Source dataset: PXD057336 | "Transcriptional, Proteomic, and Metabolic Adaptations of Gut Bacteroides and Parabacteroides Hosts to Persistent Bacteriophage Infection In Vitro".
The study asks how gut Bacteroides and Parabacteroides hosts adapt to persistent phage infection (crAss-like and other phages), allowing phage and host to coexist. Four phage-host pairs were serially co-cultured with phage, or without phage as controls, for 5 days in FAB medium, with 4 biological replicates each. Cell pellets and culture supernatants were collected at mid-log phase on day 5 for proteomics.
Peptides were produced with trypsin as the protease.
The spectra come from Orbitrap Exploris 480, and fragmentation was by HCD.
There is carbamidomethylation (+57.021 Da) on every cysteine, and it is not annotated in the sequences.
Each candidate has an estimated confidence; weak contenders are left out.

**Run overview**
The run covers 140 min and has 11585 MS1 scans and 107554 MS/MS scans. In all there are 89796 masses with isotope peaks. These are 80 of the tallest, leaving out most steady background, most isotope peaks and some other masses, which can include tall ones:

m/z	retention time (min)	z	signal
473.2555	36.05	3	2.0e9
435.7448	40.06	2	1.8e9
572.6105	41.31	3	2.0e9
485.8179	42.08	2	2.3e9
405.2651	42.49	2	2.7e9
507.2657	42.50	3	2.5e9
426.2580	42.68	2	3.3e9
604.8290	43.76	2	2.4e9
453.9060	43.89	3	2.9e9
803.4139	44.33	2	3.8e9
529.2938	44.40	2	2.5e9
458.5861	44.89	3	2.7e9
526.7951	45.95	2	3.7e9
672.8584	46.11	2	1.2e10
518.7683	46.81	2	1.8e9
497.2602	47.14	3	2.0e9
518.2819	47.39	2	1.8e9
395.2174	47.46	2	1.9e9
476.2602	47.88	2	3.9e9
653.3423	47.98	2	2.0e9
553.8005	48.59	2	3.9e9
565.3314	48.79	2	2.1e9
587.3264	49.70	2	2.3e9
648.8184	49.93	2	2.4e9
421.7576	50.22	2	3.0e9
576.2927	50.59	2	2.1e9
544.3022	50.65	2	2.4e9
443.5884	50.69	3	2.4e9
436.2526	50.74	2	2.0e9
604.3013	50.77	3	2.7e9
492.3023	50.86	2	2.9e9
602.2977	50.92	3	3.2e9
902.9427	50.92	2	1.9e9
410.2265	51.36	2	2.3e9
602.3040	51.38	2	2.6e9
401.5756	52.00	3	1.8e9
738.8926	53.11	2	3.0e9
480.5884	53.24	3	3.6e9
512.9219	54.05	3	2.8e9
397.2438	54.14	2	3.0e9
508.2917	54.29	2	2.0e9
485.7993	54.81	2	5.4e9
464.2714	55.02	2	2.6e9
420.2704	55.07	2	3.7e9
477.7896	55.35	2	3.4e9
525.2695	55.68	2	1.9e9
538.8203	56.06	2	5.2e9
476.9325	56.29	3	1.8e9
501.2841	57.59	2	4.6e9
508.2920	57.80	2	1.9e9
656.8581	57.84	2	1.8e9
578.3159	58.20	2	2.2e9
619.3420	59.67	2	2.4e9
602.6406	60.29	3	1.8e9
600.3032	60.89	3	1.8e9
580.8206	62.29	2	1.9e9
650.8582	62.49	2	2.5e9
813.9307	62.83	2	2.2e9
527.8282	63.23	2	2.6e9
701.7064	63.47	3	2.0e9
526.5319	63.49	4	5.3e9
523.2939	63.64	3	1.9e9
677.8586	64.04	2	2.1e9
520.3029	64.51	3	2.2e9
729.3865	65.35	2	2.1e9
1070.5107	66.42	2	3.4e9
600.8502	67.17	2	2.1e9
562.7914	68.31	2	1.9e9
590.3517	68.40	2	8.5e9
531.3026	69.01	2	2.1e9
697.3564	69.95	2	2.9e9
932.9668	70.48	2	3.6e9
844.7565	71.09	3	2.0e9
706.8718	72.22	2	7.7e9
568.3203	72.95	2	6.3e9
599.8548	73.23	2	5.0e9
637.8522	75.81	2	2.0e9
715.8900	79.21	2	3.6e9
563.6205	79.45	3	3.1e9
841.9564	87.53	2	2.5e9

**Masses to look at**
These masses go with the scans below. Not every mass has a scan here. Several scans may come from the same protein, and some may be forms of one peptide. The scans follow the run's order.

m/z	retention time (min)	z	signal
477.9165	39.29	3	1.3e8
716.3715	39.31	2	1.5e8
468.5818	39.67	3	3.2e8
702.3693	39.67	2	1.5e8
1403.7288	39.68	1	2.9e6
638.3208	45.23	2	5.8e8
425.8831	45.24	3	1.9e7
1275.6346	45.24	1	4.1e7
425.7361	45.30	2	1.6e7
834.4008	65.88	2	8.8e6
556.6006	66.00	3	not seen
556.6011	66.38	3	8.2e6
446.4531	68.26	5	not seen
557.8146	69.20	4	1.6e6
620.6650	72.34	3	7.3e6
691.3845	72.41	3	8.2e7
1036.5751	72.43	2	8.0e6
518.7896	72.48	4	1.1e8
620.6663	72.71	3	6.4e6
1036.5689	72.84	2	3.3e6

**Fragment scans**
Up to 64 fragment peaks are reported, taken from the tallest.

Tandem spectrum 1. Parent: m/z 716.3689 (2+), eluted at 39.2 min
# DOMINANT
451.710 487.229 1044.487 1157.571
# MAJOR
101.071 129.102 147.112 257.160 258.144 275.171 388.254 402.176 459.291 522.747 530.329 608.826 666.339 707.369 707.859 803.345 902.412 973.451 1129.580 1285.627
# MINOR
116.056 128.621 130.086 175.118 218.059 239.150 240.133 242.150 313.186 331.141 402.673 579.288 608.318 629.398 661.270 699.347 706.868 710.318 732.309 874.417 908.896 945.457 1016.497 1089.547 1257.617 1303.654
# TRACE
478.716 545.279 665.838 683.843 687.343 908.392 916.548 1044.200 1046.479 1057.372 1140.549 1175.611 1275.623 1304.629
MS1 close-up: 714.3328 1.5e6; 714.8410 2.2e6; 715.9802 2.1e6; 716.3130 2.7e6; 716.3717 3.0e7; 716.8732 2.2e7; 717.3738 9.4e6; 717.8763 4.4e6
Peaks accounted for:
147.112  y1 +K
275.171  y2 +Q
388.254  y3 +I
459.291  y4 +A
530.329  y5 +A
629.398  y6 +V
1275.623  y12
661.270  b5
732.309  b6 +A
803.345  b7 +A
402.176  b7^2
902.412  b8 +V
451.710  b8^2
973.451  b9 +A
487.229  b9^2
1044.487  b10 +A
522.747  b10^2
1157.571  b11 +I
579.288  b11^2
1285.627  b12 +Q
129.102  y1-H2O
130.086  y1-NH3
257.160  y2-H2O
258.144  y2-NH3
1257.617  y12-H2O
478.716  b9-NH3^2
1140.549  b11-NH3
874.417  a8
945.457  a9
1016.497  a10
1129.580  a11
707.369  precursor-H2O^2
707.859  precursor-NH3^2
242.150  int IQ
313.186  int AIQ
101.071  Imm-Q
First choice: RQSCEAAVAAIQK [almost certain]
Source protein: Galactokinase (galK, A0A412PBX2, Bacteroides intestinalis)

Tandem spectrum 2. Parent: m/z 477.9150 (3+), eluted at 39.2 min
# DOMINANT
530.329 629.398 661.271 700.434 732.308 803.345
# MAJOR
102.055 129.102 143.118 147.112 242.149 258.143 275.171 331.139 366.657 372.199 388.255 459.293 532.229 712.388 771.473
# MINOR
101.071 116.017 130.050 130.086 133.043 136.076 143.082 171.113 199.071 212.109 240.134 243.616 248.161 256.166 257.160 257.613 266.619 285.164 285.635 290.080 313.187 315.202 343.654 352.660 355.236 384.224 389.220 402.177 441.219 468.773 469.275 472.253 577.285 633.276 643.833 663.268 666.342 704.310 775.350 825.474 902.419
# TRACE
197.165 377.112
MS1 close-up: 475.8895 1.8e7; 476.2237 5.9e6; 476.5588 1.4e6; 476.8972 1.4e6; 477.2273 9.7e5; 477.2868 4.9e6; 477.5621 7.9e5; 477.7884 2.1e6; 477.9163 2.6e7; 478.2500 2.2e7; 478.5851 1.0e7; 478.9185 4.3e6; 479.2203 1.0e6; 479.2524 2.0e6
Same neutral mass as scan 1, in a different charge state and at about the same time. Recurring here: that scan's b7^2, b8, y1, y2, y3, y4, y5 and y6.
Peaks accounted for:
147.112  y1 +K
275.171  y2 +Q
388.255  y3 +I
459.293  y4 +A
530.329  y5 +A
629.398  y6 +V
315.202  y6^2
700.434  y7 +A
771.473  y8 +A
285.164  b2 +RQ
372.199  b3 +S
532.229  b4 +C
266.619  b4^2
661.271  b5 +E
331.139  b5^2
732.308  b6 +A
366.657  b6^2
803.345  b7 +A
402.177  b7^2
902.419  b8 +V
129.102  y1-H2O
130.086  y1-NH3
257.160  y2-H2O
258.143  y2-NH3
257.613  b4-H2O^2
633.276  a5
704.310  a6
775.350  a7
143.082  int AA
143.118  int AV-CO
171.113  int AV
242.149  int IQ
256.166  int AAI
290.080  int CE
313.187  int AIQ
355.236  int VAAI
377.112  int SCE
384.224  int AAIQ
101.071  Imm-Q
102.055  Imm-E
133.043  Imm-C(cam)
First choice: RQSCEAAVAAIQK [almost certain]
Source protein: Galactokinase (galK, A0A412PBX2, Bacteroides intestinalis)

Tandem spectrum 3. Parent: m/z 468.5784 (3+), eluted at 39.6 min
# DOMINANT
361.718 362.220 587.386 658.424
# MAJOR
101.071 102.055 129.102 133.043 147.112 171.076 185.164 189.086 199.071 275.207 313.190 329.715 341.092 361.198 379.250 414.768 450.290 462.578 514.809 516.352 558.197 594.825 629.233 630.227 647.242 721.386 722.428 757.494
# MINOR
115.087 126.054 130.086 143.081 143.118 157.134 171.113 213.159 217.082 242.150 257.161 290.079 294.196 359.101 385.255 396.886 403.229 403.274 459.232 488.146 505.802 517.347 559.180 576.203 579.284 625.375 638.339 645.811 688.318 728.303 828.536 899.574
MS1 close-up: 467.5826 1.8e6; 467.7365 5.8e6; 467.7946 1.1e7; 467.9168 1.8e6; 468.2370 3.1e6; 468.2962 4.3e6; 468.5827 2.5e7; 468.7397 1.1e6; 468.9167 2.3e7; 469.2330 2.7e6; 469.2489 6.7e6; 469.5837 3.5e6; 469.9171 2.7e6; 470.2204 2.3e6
Peaks accounted for:
147.112  y1 +K
275.207  y2 +K
516.352  y4 +IQ
587.386  y5 +A
294.196  y5^2
658.424  y6 +A
329.715  y6^2
757.494  y7 +V
379.250  y7^2
828.536  y8 +A
414.768  y8^2
899.574  y9 +A
450.290  y9^2
514.809  y10^2 +E
594.825  y11^2 +C
396.886  y11^3
638.339  y12^2 +S
576.203  b5
647.242  b6 +A
129.102  y1-H2O
130.086  y1-NH3
385.255  y3-H2O
505.802  y10-H2O^2
199.071  b2-NH3
359.101  b3-NH3
488.146  b4-NH3
558.197  b5-H2O
559.180  b5-NH3
629.233  b6-H2O
630.227  b6-NH3
728.303  b7-H2O
101.071  a1
462.578  precursor-H2O^3
115.087  int AA-CO
143.081  int AA
143.118  int AV-CO
171.113  int AV
242.150  int IQ
257.161  int QK
290.079  int CE
102.055  Imm-E
133.043  Imm-C(cam)
First choice: QSCEAAVAAIQKK [highly likely]
Source protein: Galactokinase (galK, A0A412PBX2, Bacteroides intestinalis)

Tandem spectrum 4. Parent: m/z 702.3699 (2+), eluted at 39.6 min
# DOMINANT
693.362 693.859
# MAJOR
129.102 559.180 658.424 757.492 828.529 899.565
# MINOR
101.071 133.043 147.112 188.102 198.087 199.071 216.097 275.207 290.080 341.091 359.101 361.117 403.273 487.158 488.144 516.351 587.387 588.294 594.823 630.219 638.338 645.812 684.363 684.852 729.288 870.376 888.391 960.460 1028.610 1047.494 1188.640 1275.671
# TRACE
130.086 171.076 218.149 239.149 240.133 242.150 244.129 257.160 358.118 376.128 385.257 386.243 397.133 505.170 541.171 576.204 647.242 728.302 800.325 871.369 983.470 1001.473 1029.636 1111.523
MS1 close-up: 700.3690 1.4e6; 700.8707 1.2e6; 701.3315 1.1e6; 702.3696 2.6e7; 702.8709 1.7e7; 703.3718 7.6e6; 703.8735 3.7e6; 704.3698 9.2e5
The same neutral mass as scan 3, in a different charge state and at about the same time. Recurring here: scan 3's y4, y5, y6, y7, y8, y9, y11^2 and y12^2.
Peaks accounted for:
147.112  y1 +K
275.207  y2 +K
516.351  y4 +IQ
587.387  y5 +A
658.424  y6 +A
757.492  y7 +V
828.529  y8 +A
899.565  y9 +A
1028.610  y10 +E
1188.640  y11 +C
594.823  y11^2
1275.671  y12 +S
638.338  y12^2
216.097  b2 +QS
376.128  b3 +C
505.170  b4 +E
576.204  b5 +A
647.242  b6 +A
888.391  b9 +VAA
1001.473  b10 +I
129.102  y1-H2O
130.086  y1-NH3
385.257  y3-H2O
386.243  y3-NH3
198.087  b2-H2O
199.071  b2-NH3
358.118  b3-H2O
359.101  b3-NH3
487.158  b4-H2O
488.144  b4-NH3
559.180  b5-NH3
630.219  b6-NH3
728.302  b7-H2O
729.288  b7-NH3
800.325  b8-NH3
870.376  b9-H2O
871.369  b9-NH3
1111.523  b11-H2O
101.071  a1
188.102  a2
693.362  precursor-H2O^2
693.859  precursor-NH3^2
242.150  int IQ
257.160  int QK
290.080  int CE
361.117  int CEA
133.043  Imm-C(cam)
First choice: QSCEAAVAAIQKK [almost certain]
Source protein: Galactokinase (galK, A0A412PBX2, Bacteroides intestinalis)

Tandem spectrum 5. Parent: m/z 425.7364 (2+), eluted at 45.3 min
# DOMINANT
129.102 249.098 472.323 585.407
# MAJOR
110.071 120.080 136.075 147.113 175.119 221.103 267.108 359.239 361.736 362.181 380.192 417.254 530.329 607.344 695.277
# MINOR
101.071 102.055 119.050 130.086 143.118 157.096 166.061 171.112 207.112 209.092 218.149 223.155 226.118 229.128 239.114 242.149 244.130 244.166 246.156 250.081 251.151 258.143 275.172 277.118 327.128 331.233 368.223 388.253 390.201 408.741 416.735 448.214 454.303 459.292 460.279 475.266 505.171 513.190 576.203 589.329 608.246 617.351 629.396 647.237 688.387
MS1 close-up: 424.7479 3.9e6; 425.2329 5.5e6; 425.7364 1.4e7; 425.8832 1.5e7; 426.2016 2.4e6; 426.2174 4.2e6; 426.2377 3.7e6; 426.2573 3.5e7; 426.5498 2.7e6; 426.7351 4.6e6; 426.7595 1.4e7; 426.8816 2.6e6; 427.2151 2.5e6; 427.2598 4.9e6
Peaks accounted for:
147.113  y1 +K
218.149  y2 +A
331.233  y3 +L
460.279  y4 +E
607.344  y5 +F
368.223  y6^2 +K
244.130  b2 +DK
129.102  y1-H2O
130.086  y1-NH3
589.329  y5-H2O
226.118  b2-H2O
416.735  precursor-H2O^2
102.055  Imm-E
120.080  Imm-F
First choice: DKFELAK [highly likely]
Source protein: Galactokinase (galK, A0A412PBX2, Bacteroides intestinalis)

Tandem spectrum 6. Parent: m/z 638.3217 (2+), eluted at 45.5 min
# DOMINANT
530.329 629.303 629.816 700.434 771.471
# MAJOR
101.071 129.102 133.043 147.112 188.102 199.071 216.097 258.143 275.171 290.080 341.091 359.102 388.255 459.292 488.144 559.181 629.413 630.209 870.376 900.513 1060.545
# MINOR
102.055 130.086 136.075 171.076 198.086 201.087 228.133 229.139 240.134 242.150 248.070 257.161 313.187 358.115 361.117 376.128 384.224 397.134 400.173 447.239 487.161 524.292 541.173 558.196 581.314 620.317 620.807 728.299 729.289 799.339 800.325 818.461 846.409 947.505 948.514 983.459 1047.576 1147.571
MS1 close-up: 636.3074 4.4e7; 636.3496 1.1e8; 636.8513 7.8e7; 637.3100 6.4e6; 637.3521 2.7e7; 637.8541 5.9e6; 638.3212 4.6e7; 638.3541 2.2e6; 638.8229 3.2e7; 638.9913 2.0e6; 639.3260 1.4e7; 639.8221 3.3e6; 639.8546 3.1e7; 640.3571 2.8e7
Compared with scan 3, the neutral mass is about 128.08 Da lighter. The peaks in common include scan 3's y1. Moved by the same mass: scan 3's y5 to 459.292 (y4 here), y6 to 530.329 (y5 here), y9 to 771.471 (y8 here).
Peaks accounted for:
147.112  y1 +K
275.171  y2 +Q
388.255  y3 +I
459.292  y4 +A
530.329  y5 +A
700.434  y7 +AV
771.471  y8 +A
900.513  y9 +E
1060.545  y10 +C
1147.571  y11 +S
216.097  b2 +QS
376.128  b3 +C
129.102  y1-H2O
130.086  y1-NH3
257.161  y2-H2O
258.143  y2-NH3
198.086  b2-H2O
199.071  b2-NH3
358.115  b3-H2O
359.102  b3-NH3
487.161  b4-H2O
488.144  b4-NH3
558.196  b5-H2O
559.181  b5-NH3
728.299  b7-H2O
729.289  b7-NH3
799.339  b8-H2O
800.325  b8-NH3
870.376  b9-H2O
983.459  b10-H2O
101.071  a1
188.102  a2
201.087  int EA
242.150  int IQ
248.070  int SC
290.080  int CE
313.187  int AIQ
361.117  int CEA
384.224  int AAIQ
102.055  Imm-E
133.043  Imm-C(cam)
First choice: QSCEAAVAAIQK [almost certain]
Source protein: Galactokinase (galK, A0A412PBX2, Bacteroides intestinalis)

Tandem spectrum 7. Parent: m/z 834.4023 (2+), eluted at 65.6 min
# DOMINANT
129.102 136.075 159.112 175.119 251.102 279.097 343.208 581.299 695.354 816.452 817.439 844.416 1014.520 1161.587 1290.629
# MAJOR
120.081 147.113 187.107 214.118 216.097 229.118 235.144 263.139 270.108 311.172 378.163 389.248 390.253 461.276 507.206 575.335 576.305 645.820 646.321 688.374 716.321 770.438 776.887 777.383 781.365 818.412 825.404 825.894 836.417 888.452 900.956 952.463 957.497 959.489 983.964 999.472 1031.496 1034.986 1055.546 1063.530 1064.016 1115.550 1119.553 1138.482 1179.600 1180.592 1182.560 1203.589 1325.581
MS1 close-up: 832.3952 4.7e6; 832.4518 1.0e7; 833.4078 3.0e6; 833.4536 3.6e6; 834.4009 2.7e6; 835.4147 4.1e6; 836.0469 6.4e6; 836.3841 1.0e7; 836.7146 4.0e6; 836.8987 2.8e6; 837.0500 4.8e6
Peaks accounted for:
175.119  y1 +R
343.208  y3 +AP
716.321  y6 +EED
844.416  y7 +K
957.497  y8 +L
1014.520  y9 +G
1161.587  y10 +F
581.299  y10^2
1290.629  y11 +E
645.820  y11^2
695.354  y12^2 +V
776.887  y13^2 +Y
279.097  b2 +DY
378.163  b3 +V
507.206  b4 +E
952.463  b8
1325.581  b11 +EED
251.102  a2
825.404  precursor-H2O^2
825.894  precursor-NH3^2
229.118  int VE
235.144  int YV-CO
263.139  int YV
120.081  Imm-F
136.075  Imm-Y
646.321  y11^2+i
777.383  y13^2+i
First choice: DYVEFGLKEEDAPR [almost certain]
Source protein: Galactokinase (galK, A0A412PBX2, Bacteroides intestinalis)

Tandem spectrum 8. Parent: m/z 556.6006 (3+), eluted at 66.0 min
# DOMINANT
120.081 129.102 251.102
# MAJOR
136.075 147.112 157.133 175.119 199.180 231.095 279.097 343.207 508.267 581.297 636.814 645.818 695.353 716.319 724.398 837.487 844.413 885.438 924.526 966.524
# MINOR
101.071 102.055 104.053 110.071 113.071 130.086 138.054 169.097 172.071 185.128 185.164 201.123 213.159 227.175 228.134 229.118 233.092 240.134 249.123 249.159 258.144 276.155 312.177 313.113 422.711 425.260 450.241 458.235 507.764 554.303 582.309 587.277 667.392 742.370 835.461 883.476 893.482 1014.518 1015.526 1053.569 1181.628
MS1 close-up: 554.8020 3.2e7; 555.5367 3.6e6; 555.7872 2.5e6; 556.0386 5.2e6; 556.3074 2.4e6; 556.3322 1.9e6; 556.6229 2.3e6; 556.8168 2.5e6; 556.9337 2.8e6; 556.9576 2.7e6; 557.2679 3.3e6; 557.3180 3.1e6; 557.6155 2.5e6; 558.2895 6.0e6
Same neutral mass as scan 7, at another charge and at about the same time. Shared peaks include scan 7's y1, y3, y6, y7, y9, y10^2, y11^2 and y12^2.
Peaks accounted for:
175.119  y1 +R
343.207  y3 +AP
458.235  y4 +D
587.277  y5 +E
716.319  y6 +E
844.413  y7 +K
422.711  y7^2
1014.518  y9 +GL
507.764  y9^2
581.297  y10^2 +F
645.818  y11^2 +E
695.353  y12^2 +V
279.097  b2 +DY
636.814  y11-H2O^2
251.102  a2
169.097  int AP
201.123  int VE-CO
229.118  int VE
240.134  int KE-H2O
258.144  int KE
102.055  Imm-E
120.081  Imm-F
136.075  Imm-Y
1015.526  y9+i
First choice: DYVEFGLKEEDAPR [almost certain]
Source protein: Galactokinase (galK, A0A412PBX2, Bacteroides intestinalis)

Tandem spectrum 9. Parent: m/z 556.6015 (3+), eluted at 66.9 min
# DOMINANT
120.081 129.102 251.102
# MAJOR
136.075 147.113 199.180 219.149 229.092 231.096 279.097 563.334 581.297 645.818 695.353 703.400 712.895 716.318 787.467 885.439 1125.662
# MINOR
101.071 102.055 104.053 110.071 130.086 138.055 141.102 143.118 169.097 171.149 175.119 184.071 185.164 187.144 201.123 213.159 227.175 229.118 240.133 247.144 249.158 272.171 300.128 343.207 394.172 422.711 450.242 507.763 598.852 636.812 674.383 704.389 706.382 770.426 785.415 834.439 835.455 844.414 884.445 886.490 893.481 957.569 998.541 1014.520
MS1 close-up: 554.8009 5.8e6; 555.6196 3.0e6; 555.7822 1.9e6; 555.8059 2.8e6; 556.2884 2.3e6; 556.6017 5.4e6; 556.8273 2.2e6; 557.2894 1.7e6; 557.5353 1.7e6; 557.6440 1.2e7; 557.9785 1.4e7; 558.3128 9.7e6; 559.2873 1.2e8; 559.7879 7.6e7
Same precursor as scan 8. Recurring here: that scan's y6, y7, y7^2, y9, y9^2, y10^2, y11^2 and y12^2.
Peaks accounted for:
175.119  y1 +R
272.171  y2 +P
343.207  y3 +A
716.318  y6 +EED
844.414  y7 +K
422.711  y7^2
1014.520  y9 +GL
507.763  y9^2
581.297  y10^2 +F
645.818  y11^2 +E
695.353  y12^2 +V
279.097  b2 +DY
636.812  y11-H2O^2
251.102  a2
141.102  int AP-CO
169.097  int AP
201.123  int VE-CO
229.118  int VE
102.055  Imm-E
120.081  Imm-F
136.075  Imm-Y
First choice: DYVEFGLKEEDAPR [almost certain]
Source protein: Galactokinase (galK, A0A412PBX2, Bacteroides intestinalis)

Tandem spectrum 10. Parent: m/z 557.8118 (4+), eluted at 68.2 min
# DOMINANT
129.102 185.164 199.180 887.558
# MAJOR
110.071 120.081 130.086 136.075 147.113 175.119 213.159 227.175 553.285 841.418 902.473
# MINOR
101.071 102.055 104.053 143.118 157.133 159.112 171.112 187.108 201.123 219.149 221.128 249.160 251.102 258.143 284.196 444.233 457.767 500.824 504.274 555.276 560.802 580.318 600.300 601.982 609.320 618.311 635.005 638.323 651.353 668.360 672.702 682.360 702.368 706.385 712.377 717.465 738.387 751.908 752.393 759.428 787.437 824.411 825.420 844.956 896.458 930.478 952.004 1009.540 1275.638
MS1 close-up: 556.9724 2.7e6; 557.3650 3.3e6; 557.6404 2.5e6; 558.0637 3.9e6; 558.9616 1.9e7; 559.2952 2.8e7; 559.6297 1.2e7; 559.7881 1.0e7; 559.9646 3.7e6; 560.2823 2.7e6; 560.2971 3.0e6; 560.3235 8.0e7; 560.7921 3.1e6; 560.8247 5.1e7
Peaks accounted for:
175.119  y1 +R
580.318  y4 +YNK
651.353  y5 +A
738.387  y6 +S
825.420  y7 +S
896.458  y8 +A
1009.540  y9 +L
1275.638  y11 +HE
638.323  y11^2
702.368  y12^2 +K
751.908  y13^2 +V
844.956  y15^2 +SV
902.473  y16^2 +D
601.982  y16^3
952.004  y17^2 +V
635.005  y17^3
672.702  y18^3 +L
213.159  b2 +LV
185.164  a2
102.055  Imm-E
110.071  Imm-H
136.075  Imm-Y
First choice: LVLVDSVVKHELASSAYNKR [highly likely]
Source protein: Galactokinase (galK, A0A412PBX2, Bacteroides intestinalis)

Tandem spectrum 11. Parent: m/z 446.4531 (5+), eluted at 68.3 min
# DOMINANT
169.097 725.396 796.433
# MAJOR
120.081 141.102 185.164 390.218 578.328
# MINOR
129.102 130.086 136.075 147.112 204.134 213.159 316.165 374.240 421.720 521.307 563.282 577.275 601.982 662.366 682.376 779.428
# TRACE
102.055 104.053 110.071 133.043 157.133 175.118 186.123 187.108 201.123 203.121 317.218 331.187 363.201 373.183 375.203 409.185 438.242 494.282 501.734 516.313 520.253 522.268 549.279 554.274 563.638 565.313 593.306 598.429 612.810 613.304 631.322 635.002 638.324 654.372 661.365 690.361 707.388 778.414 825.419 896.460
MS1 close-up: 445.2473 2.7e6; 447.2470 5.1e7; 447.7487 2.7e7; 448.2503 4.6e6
Same neutral mass as scan 10, in a different charge state and at about the same time. Recurring here: that scan's b2, y1, y7, y8, y11^2, y16^3 and y17^3.
Peaks accounted for:
175.118  y1 +R
825.419  y7
896.460  y8 +A
638.324  y11^2 +HEL
563.638  y15^3
601.982  y16^3 +D
635.002  y17^3 +V
213.159  b2 +LV
185.164  a2
102.055  Imm-E
110.071  Imm-H
136.075  Imm-Y
First choice: LVLVDSVVKHELASSAYNKR [highly likely]
Source protein: Galactokinase (galK, A0A412PBX2, Bacteroides intestinalis)

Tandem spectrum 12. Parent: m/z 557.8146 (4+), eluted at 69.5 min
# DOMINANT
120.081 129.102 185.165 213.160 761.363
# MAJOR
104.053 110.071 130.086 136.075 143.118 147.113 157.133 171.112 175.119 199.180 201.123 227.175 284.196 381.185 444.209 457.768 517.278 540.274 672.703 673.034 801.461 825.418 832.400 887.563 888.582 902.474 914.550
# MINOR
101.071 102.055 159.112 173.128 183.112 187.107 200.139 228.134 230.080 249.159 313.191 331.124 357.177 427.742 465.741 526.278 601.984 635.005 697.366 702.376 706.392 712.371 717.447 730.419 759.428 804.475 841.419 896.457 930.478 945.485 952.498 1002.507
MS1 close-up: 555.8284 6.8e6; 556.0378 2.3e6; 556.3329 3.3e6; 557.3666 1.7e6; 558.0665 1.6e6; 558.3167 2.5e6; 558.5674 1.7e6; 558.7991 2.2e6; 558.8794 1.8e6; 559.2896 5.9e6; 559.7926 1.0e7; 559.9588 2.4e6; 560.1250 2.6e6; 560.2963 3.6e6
The same neutral mass as scan 11, in a different charge state. The peaks in common include that scan's b2, y1, y7, y8, y16^3 and y17^3.
Peaks accounted for:
175.119  y1 +R
825.418  y7
896.457  y8 +A
702.376  y12^2
902.474  y16^2
601.984  y16^3
635.005  y17^3 +V
672.703  y18^3 +L
213.160  b2 +LV
185.165  a2
102.055  Imm-E
110.071  Imm-H
136.075  Imm-Y
673.034  y18^3+i
First choice: LVLVDSVVKHELASSAYNKR [highly likely]
Source protein: Galactokinase (galK, A0A412PBX2, Bacteroides intestinalis)

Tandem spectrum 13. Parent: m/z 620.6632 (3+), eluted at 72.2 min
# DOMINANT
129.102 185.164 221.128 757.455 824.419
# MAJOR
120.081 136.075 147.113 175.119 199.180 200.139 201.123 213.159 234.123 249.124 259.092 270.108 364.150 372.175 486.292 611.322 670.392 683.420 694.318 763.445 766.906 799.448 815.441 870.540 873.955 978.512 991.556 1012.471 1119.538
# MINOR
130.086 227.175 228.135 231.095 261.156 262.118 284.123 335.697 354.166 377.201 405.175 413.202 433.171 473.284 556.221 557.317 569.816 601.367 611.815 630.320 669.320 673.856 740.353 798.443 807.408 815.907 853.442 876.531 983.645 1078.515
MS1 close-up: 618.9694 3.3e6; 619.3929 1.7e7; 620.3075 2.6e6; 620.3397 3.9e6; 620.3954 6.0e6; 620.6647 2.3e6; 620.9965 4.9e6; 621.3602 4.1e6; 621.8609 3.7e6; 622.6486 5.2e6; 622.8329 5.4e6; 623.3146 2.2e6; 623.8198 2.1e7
Peaks accounted for:
147.113  y1 +K
261.156  y2 +N
669.320  y6
740.353  y7 +A
853.442  y8 +L
1119.538  y10 +HE
673.856  y12^2 +VK
766.906  y14^2 +SV
824.419  y15^2 +D
873.955  y16^2 +V
213.159  b2 +LV
129.102  y1-H2O
130.086  y1-NH3
815.907  y15-NH3^2
185.164  a2
136.075  Imm-Y
First choice: LVDSVVKHELASSAYNK [almost certain]
Source protein: Galactokinase (galK, A0A412PBX2, Bacteroides intestinalis)

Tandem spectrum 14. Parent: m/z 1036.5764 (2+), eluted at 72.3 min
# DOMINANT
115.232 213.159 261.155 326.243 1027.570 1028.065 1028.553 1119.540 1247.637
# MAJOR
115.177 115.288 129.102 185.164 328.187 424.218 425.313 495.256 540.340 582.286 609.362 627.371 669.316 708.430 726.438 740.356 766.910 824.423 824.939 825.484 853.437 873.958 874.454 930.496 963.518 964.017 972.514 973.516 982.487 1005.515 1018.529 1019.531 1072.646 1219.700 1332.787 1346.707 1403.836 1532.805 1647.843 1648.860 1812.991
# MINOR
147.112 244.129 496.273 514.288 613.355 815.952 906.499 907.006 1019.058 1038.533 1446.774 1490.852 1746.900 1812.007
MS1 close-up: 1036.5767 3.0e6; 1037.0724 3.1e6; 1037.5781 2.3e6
Against scan 10, this peptide measures about 156.08 Da lighter. Shared peaks include that scan's b2. Shifted by that mass, divided by the ion's charge: scan 10's y11 to 1119.540 (y10 here), y15^2 to 766.910 (y14^2 here), y16^2 to 824.423 (y15^2 here), y17^2 to 873.958 (y16^2 here).
Peaks accounted for:
147.112  y1 +K
261.155  y2 +N
424.218  y3 +Y
495.256  y4 +A
582.286  y5 +S
669.316  y6 +S
740.356  y7 +A
853.437  y8 +L
982.487  y9 +E
1119.540  y10 +H
1247.637  y11 +K
1346.707  y12 +V
1532.805  y14 +SV
766.910  y14^2
1647.843  y15 +D
824.423  y15^2
1746.900  y16 +V
873.958  y16^2
930.496  y17^2 +L
213.159  b2 +LV
326.243  b3 +L
425.313  b4 +V
540.340  b5 +D
627.371  b6 +S
726.438  b7 +V
1219.700  b11
1332.787  b12 +L
1403.836  b13 +A
1490.852  b14 +S
1812.007  b17 +SAY
906.499  b17^2
963.518  b18^2 +N
129.102  y1-H2O
244.129  y2-NH3
609.362  b6-H2O
708.430  b7-H2O
1072.646  b10-H2O
815.952  b16-H2O^2
185.164  a2
1027.570  precursor-H2O^2
1028.065  precursor-NH3^2
328.187  int LVD
874.454  y16^2+i
907.006  b17^2+i
964.017  b18^2+i
1648.860  y15+i
First choice: LVLVDSVVKHELASSAYNK [almost certain]
Source protein: Galactokinase (galK, A0A412PBX2, Bacteroides intestinalis)

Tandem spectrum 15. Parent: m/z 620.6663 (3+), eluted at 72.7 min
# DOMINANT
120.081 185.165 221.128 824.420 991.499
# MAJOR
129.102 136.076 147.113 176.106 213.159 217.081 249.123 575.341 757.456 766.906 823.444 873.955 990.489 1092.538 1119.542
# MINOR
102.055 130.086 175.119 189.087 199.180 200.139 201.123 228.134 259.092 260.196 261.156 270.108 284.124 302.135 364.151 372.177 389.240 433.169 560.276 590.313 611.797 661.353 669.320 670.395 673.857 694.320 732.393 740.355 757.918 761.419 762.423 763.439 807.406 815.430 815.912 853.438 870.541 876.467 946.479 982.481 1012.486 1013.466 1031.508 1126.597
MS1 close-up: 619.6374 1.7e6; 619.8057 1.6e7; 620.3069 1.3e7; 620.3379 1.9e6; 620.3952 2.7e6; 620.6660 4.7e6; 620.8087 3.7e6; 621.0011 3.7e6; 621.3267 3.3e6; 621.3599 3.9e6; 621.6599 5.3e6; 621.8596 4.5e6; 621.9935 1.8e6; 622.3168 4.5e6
Same precursor as scan 13 and at about the same time. Recurring here: that scan's y6, y7, y8, y10, y12^2, y14^2, y15^2 and y16^2.
Peaks accounted for:
147.113  y1 +K
261.156  y2 +N
669.320  y6
740.355  y7 +A
853.438  y8 +L
982.481  y9 +E
1119.542  y10 +H
560.276  y10^2
673.857  y12^2 +VK
766.906  y14^2 +SV
824.420  y15^2 +D
873.955  y16^2 +V
213.159  b2 +LV
129.102  y1-H2O
130.086  y1-NH3
815.912  y15-NH3^2
185.165  a2
284.124  int VDS-H2O
302.135  int VDS
102.055  Imm-E
136.076  Imm-Y
First choice: LVDSVVKHELASSAYNK [almost certain]
Source protein: Galactokinase (galK, A0A412PBX2, Bacteroides intestinalis)

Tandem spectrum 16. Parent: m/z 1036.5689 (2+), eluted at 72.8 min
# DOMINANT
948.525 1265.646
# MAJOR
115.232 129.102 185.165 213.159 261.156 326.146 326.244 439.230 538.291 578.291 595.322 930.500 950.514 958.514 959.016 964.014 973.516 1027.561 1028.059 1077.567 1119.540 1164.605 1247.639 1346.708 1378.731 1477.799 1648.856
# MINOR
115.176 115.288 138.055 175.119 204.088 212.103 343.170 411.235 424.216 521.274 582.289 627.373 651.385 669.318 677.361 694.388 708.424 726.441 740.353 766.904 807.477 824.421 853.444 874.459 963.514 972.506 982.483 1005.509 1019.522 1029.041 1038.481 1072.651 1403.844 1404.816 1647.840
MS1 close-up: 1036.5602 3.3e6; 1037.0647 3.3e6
Same precursor as scan 14. The peaks in common include that scan's y9, y10, y11, y12, y14^2, y15, y15^2 and y17^2.
Peaks accounted for:
261.156  y2 +NK
424.216  y3 +Y
582.289  y5 +SA
669.318  y6 +S
740.353  y7 +A
853.444  y8 +L
982.483  y9 +E
1119.540  y10 +H
1247.639  y11 +K
1346.708  y12 +V
766.904  y14^2 +SV
1647.840  y15 +D
824.421  y15^2
930.500  y17^2 +LV
213.159  b2 +LV
326.244  b3 +L
627.373  b6 +VDS
726.441  b7 +V
1403.844  b13
963.514  b18^2
129.102  y1-H2O
708.424  b7-H2O
1072.651  b10-H2O
185.165  a2
1027.561  precursor-H2O^2
1028.059  precursor-NH3^2
964.014  b18^2+i
1648.856  y15+i
First choice: LVLVDSVVKHELASSAYNK [almost certain]
Source protein: Galactokinase (galK, A0A412PBX2, Bacteroides intestinalis)

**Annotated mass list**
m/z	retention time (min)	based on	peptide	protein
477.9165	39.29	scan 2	RQSCEAAVAAIQK	galK
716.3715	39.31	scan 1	RQSCEAAVAAIQK	galK
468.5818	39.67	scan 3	QSCEAAVAAIQKK	galK
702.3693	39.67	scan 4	QSCEAAVAAIQKK	galK
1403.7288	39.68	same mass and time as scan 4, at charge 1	QSCEAAVAAIQKK	galK
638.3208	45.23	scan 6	QSCEAAVAAIQK	galK
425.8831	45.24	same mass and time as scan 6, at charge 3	QSCEAAVAAIQK	galK
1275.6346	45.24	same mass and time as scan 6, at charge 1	QSCEAAVAAIQK	galK
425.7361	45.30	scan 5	DKFELAK	galK
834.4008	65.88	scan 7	DYVEFGLKEEDAPR	galK
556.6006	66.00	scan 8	DYVEFGLKEEDAPR	galK
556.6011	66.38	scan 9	DYVEFGLKEEDAPR	galK
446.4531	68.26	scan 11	LVLVDSVVKHELASSAYNKR	galK
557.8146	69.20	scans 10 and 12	LVLVDSVVKHELASSAYNKR	galK
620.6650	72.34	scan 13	LVDSVVKHELASSAYNK	galK
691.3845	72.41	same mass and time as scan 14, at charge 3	LVLVDSVVKHELASSAYNK	galK
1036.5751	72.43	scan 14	LVLVDSVVKHELASSAYNK	galK
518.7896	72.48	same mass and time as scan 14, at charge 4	LVLVDSVVKHELASSAYNK	galK
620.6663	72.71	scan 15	LVDSVVKHELASSAYNK	galK
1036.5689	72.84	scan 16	LVLVDSVVKHELASSAYNK	galK

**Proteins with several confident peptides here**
- Scans 1, 2, 3, 4, 5, 6, 7, 8, 9, 10, 11, 12, 13, 14, 15 and 16: 8 peptides of Galactokinase (galK, A0A412PBX2, Bacteroides intestinalis). These scans cover residues 72-85, 147-153 and 205-238 of its 384 residues.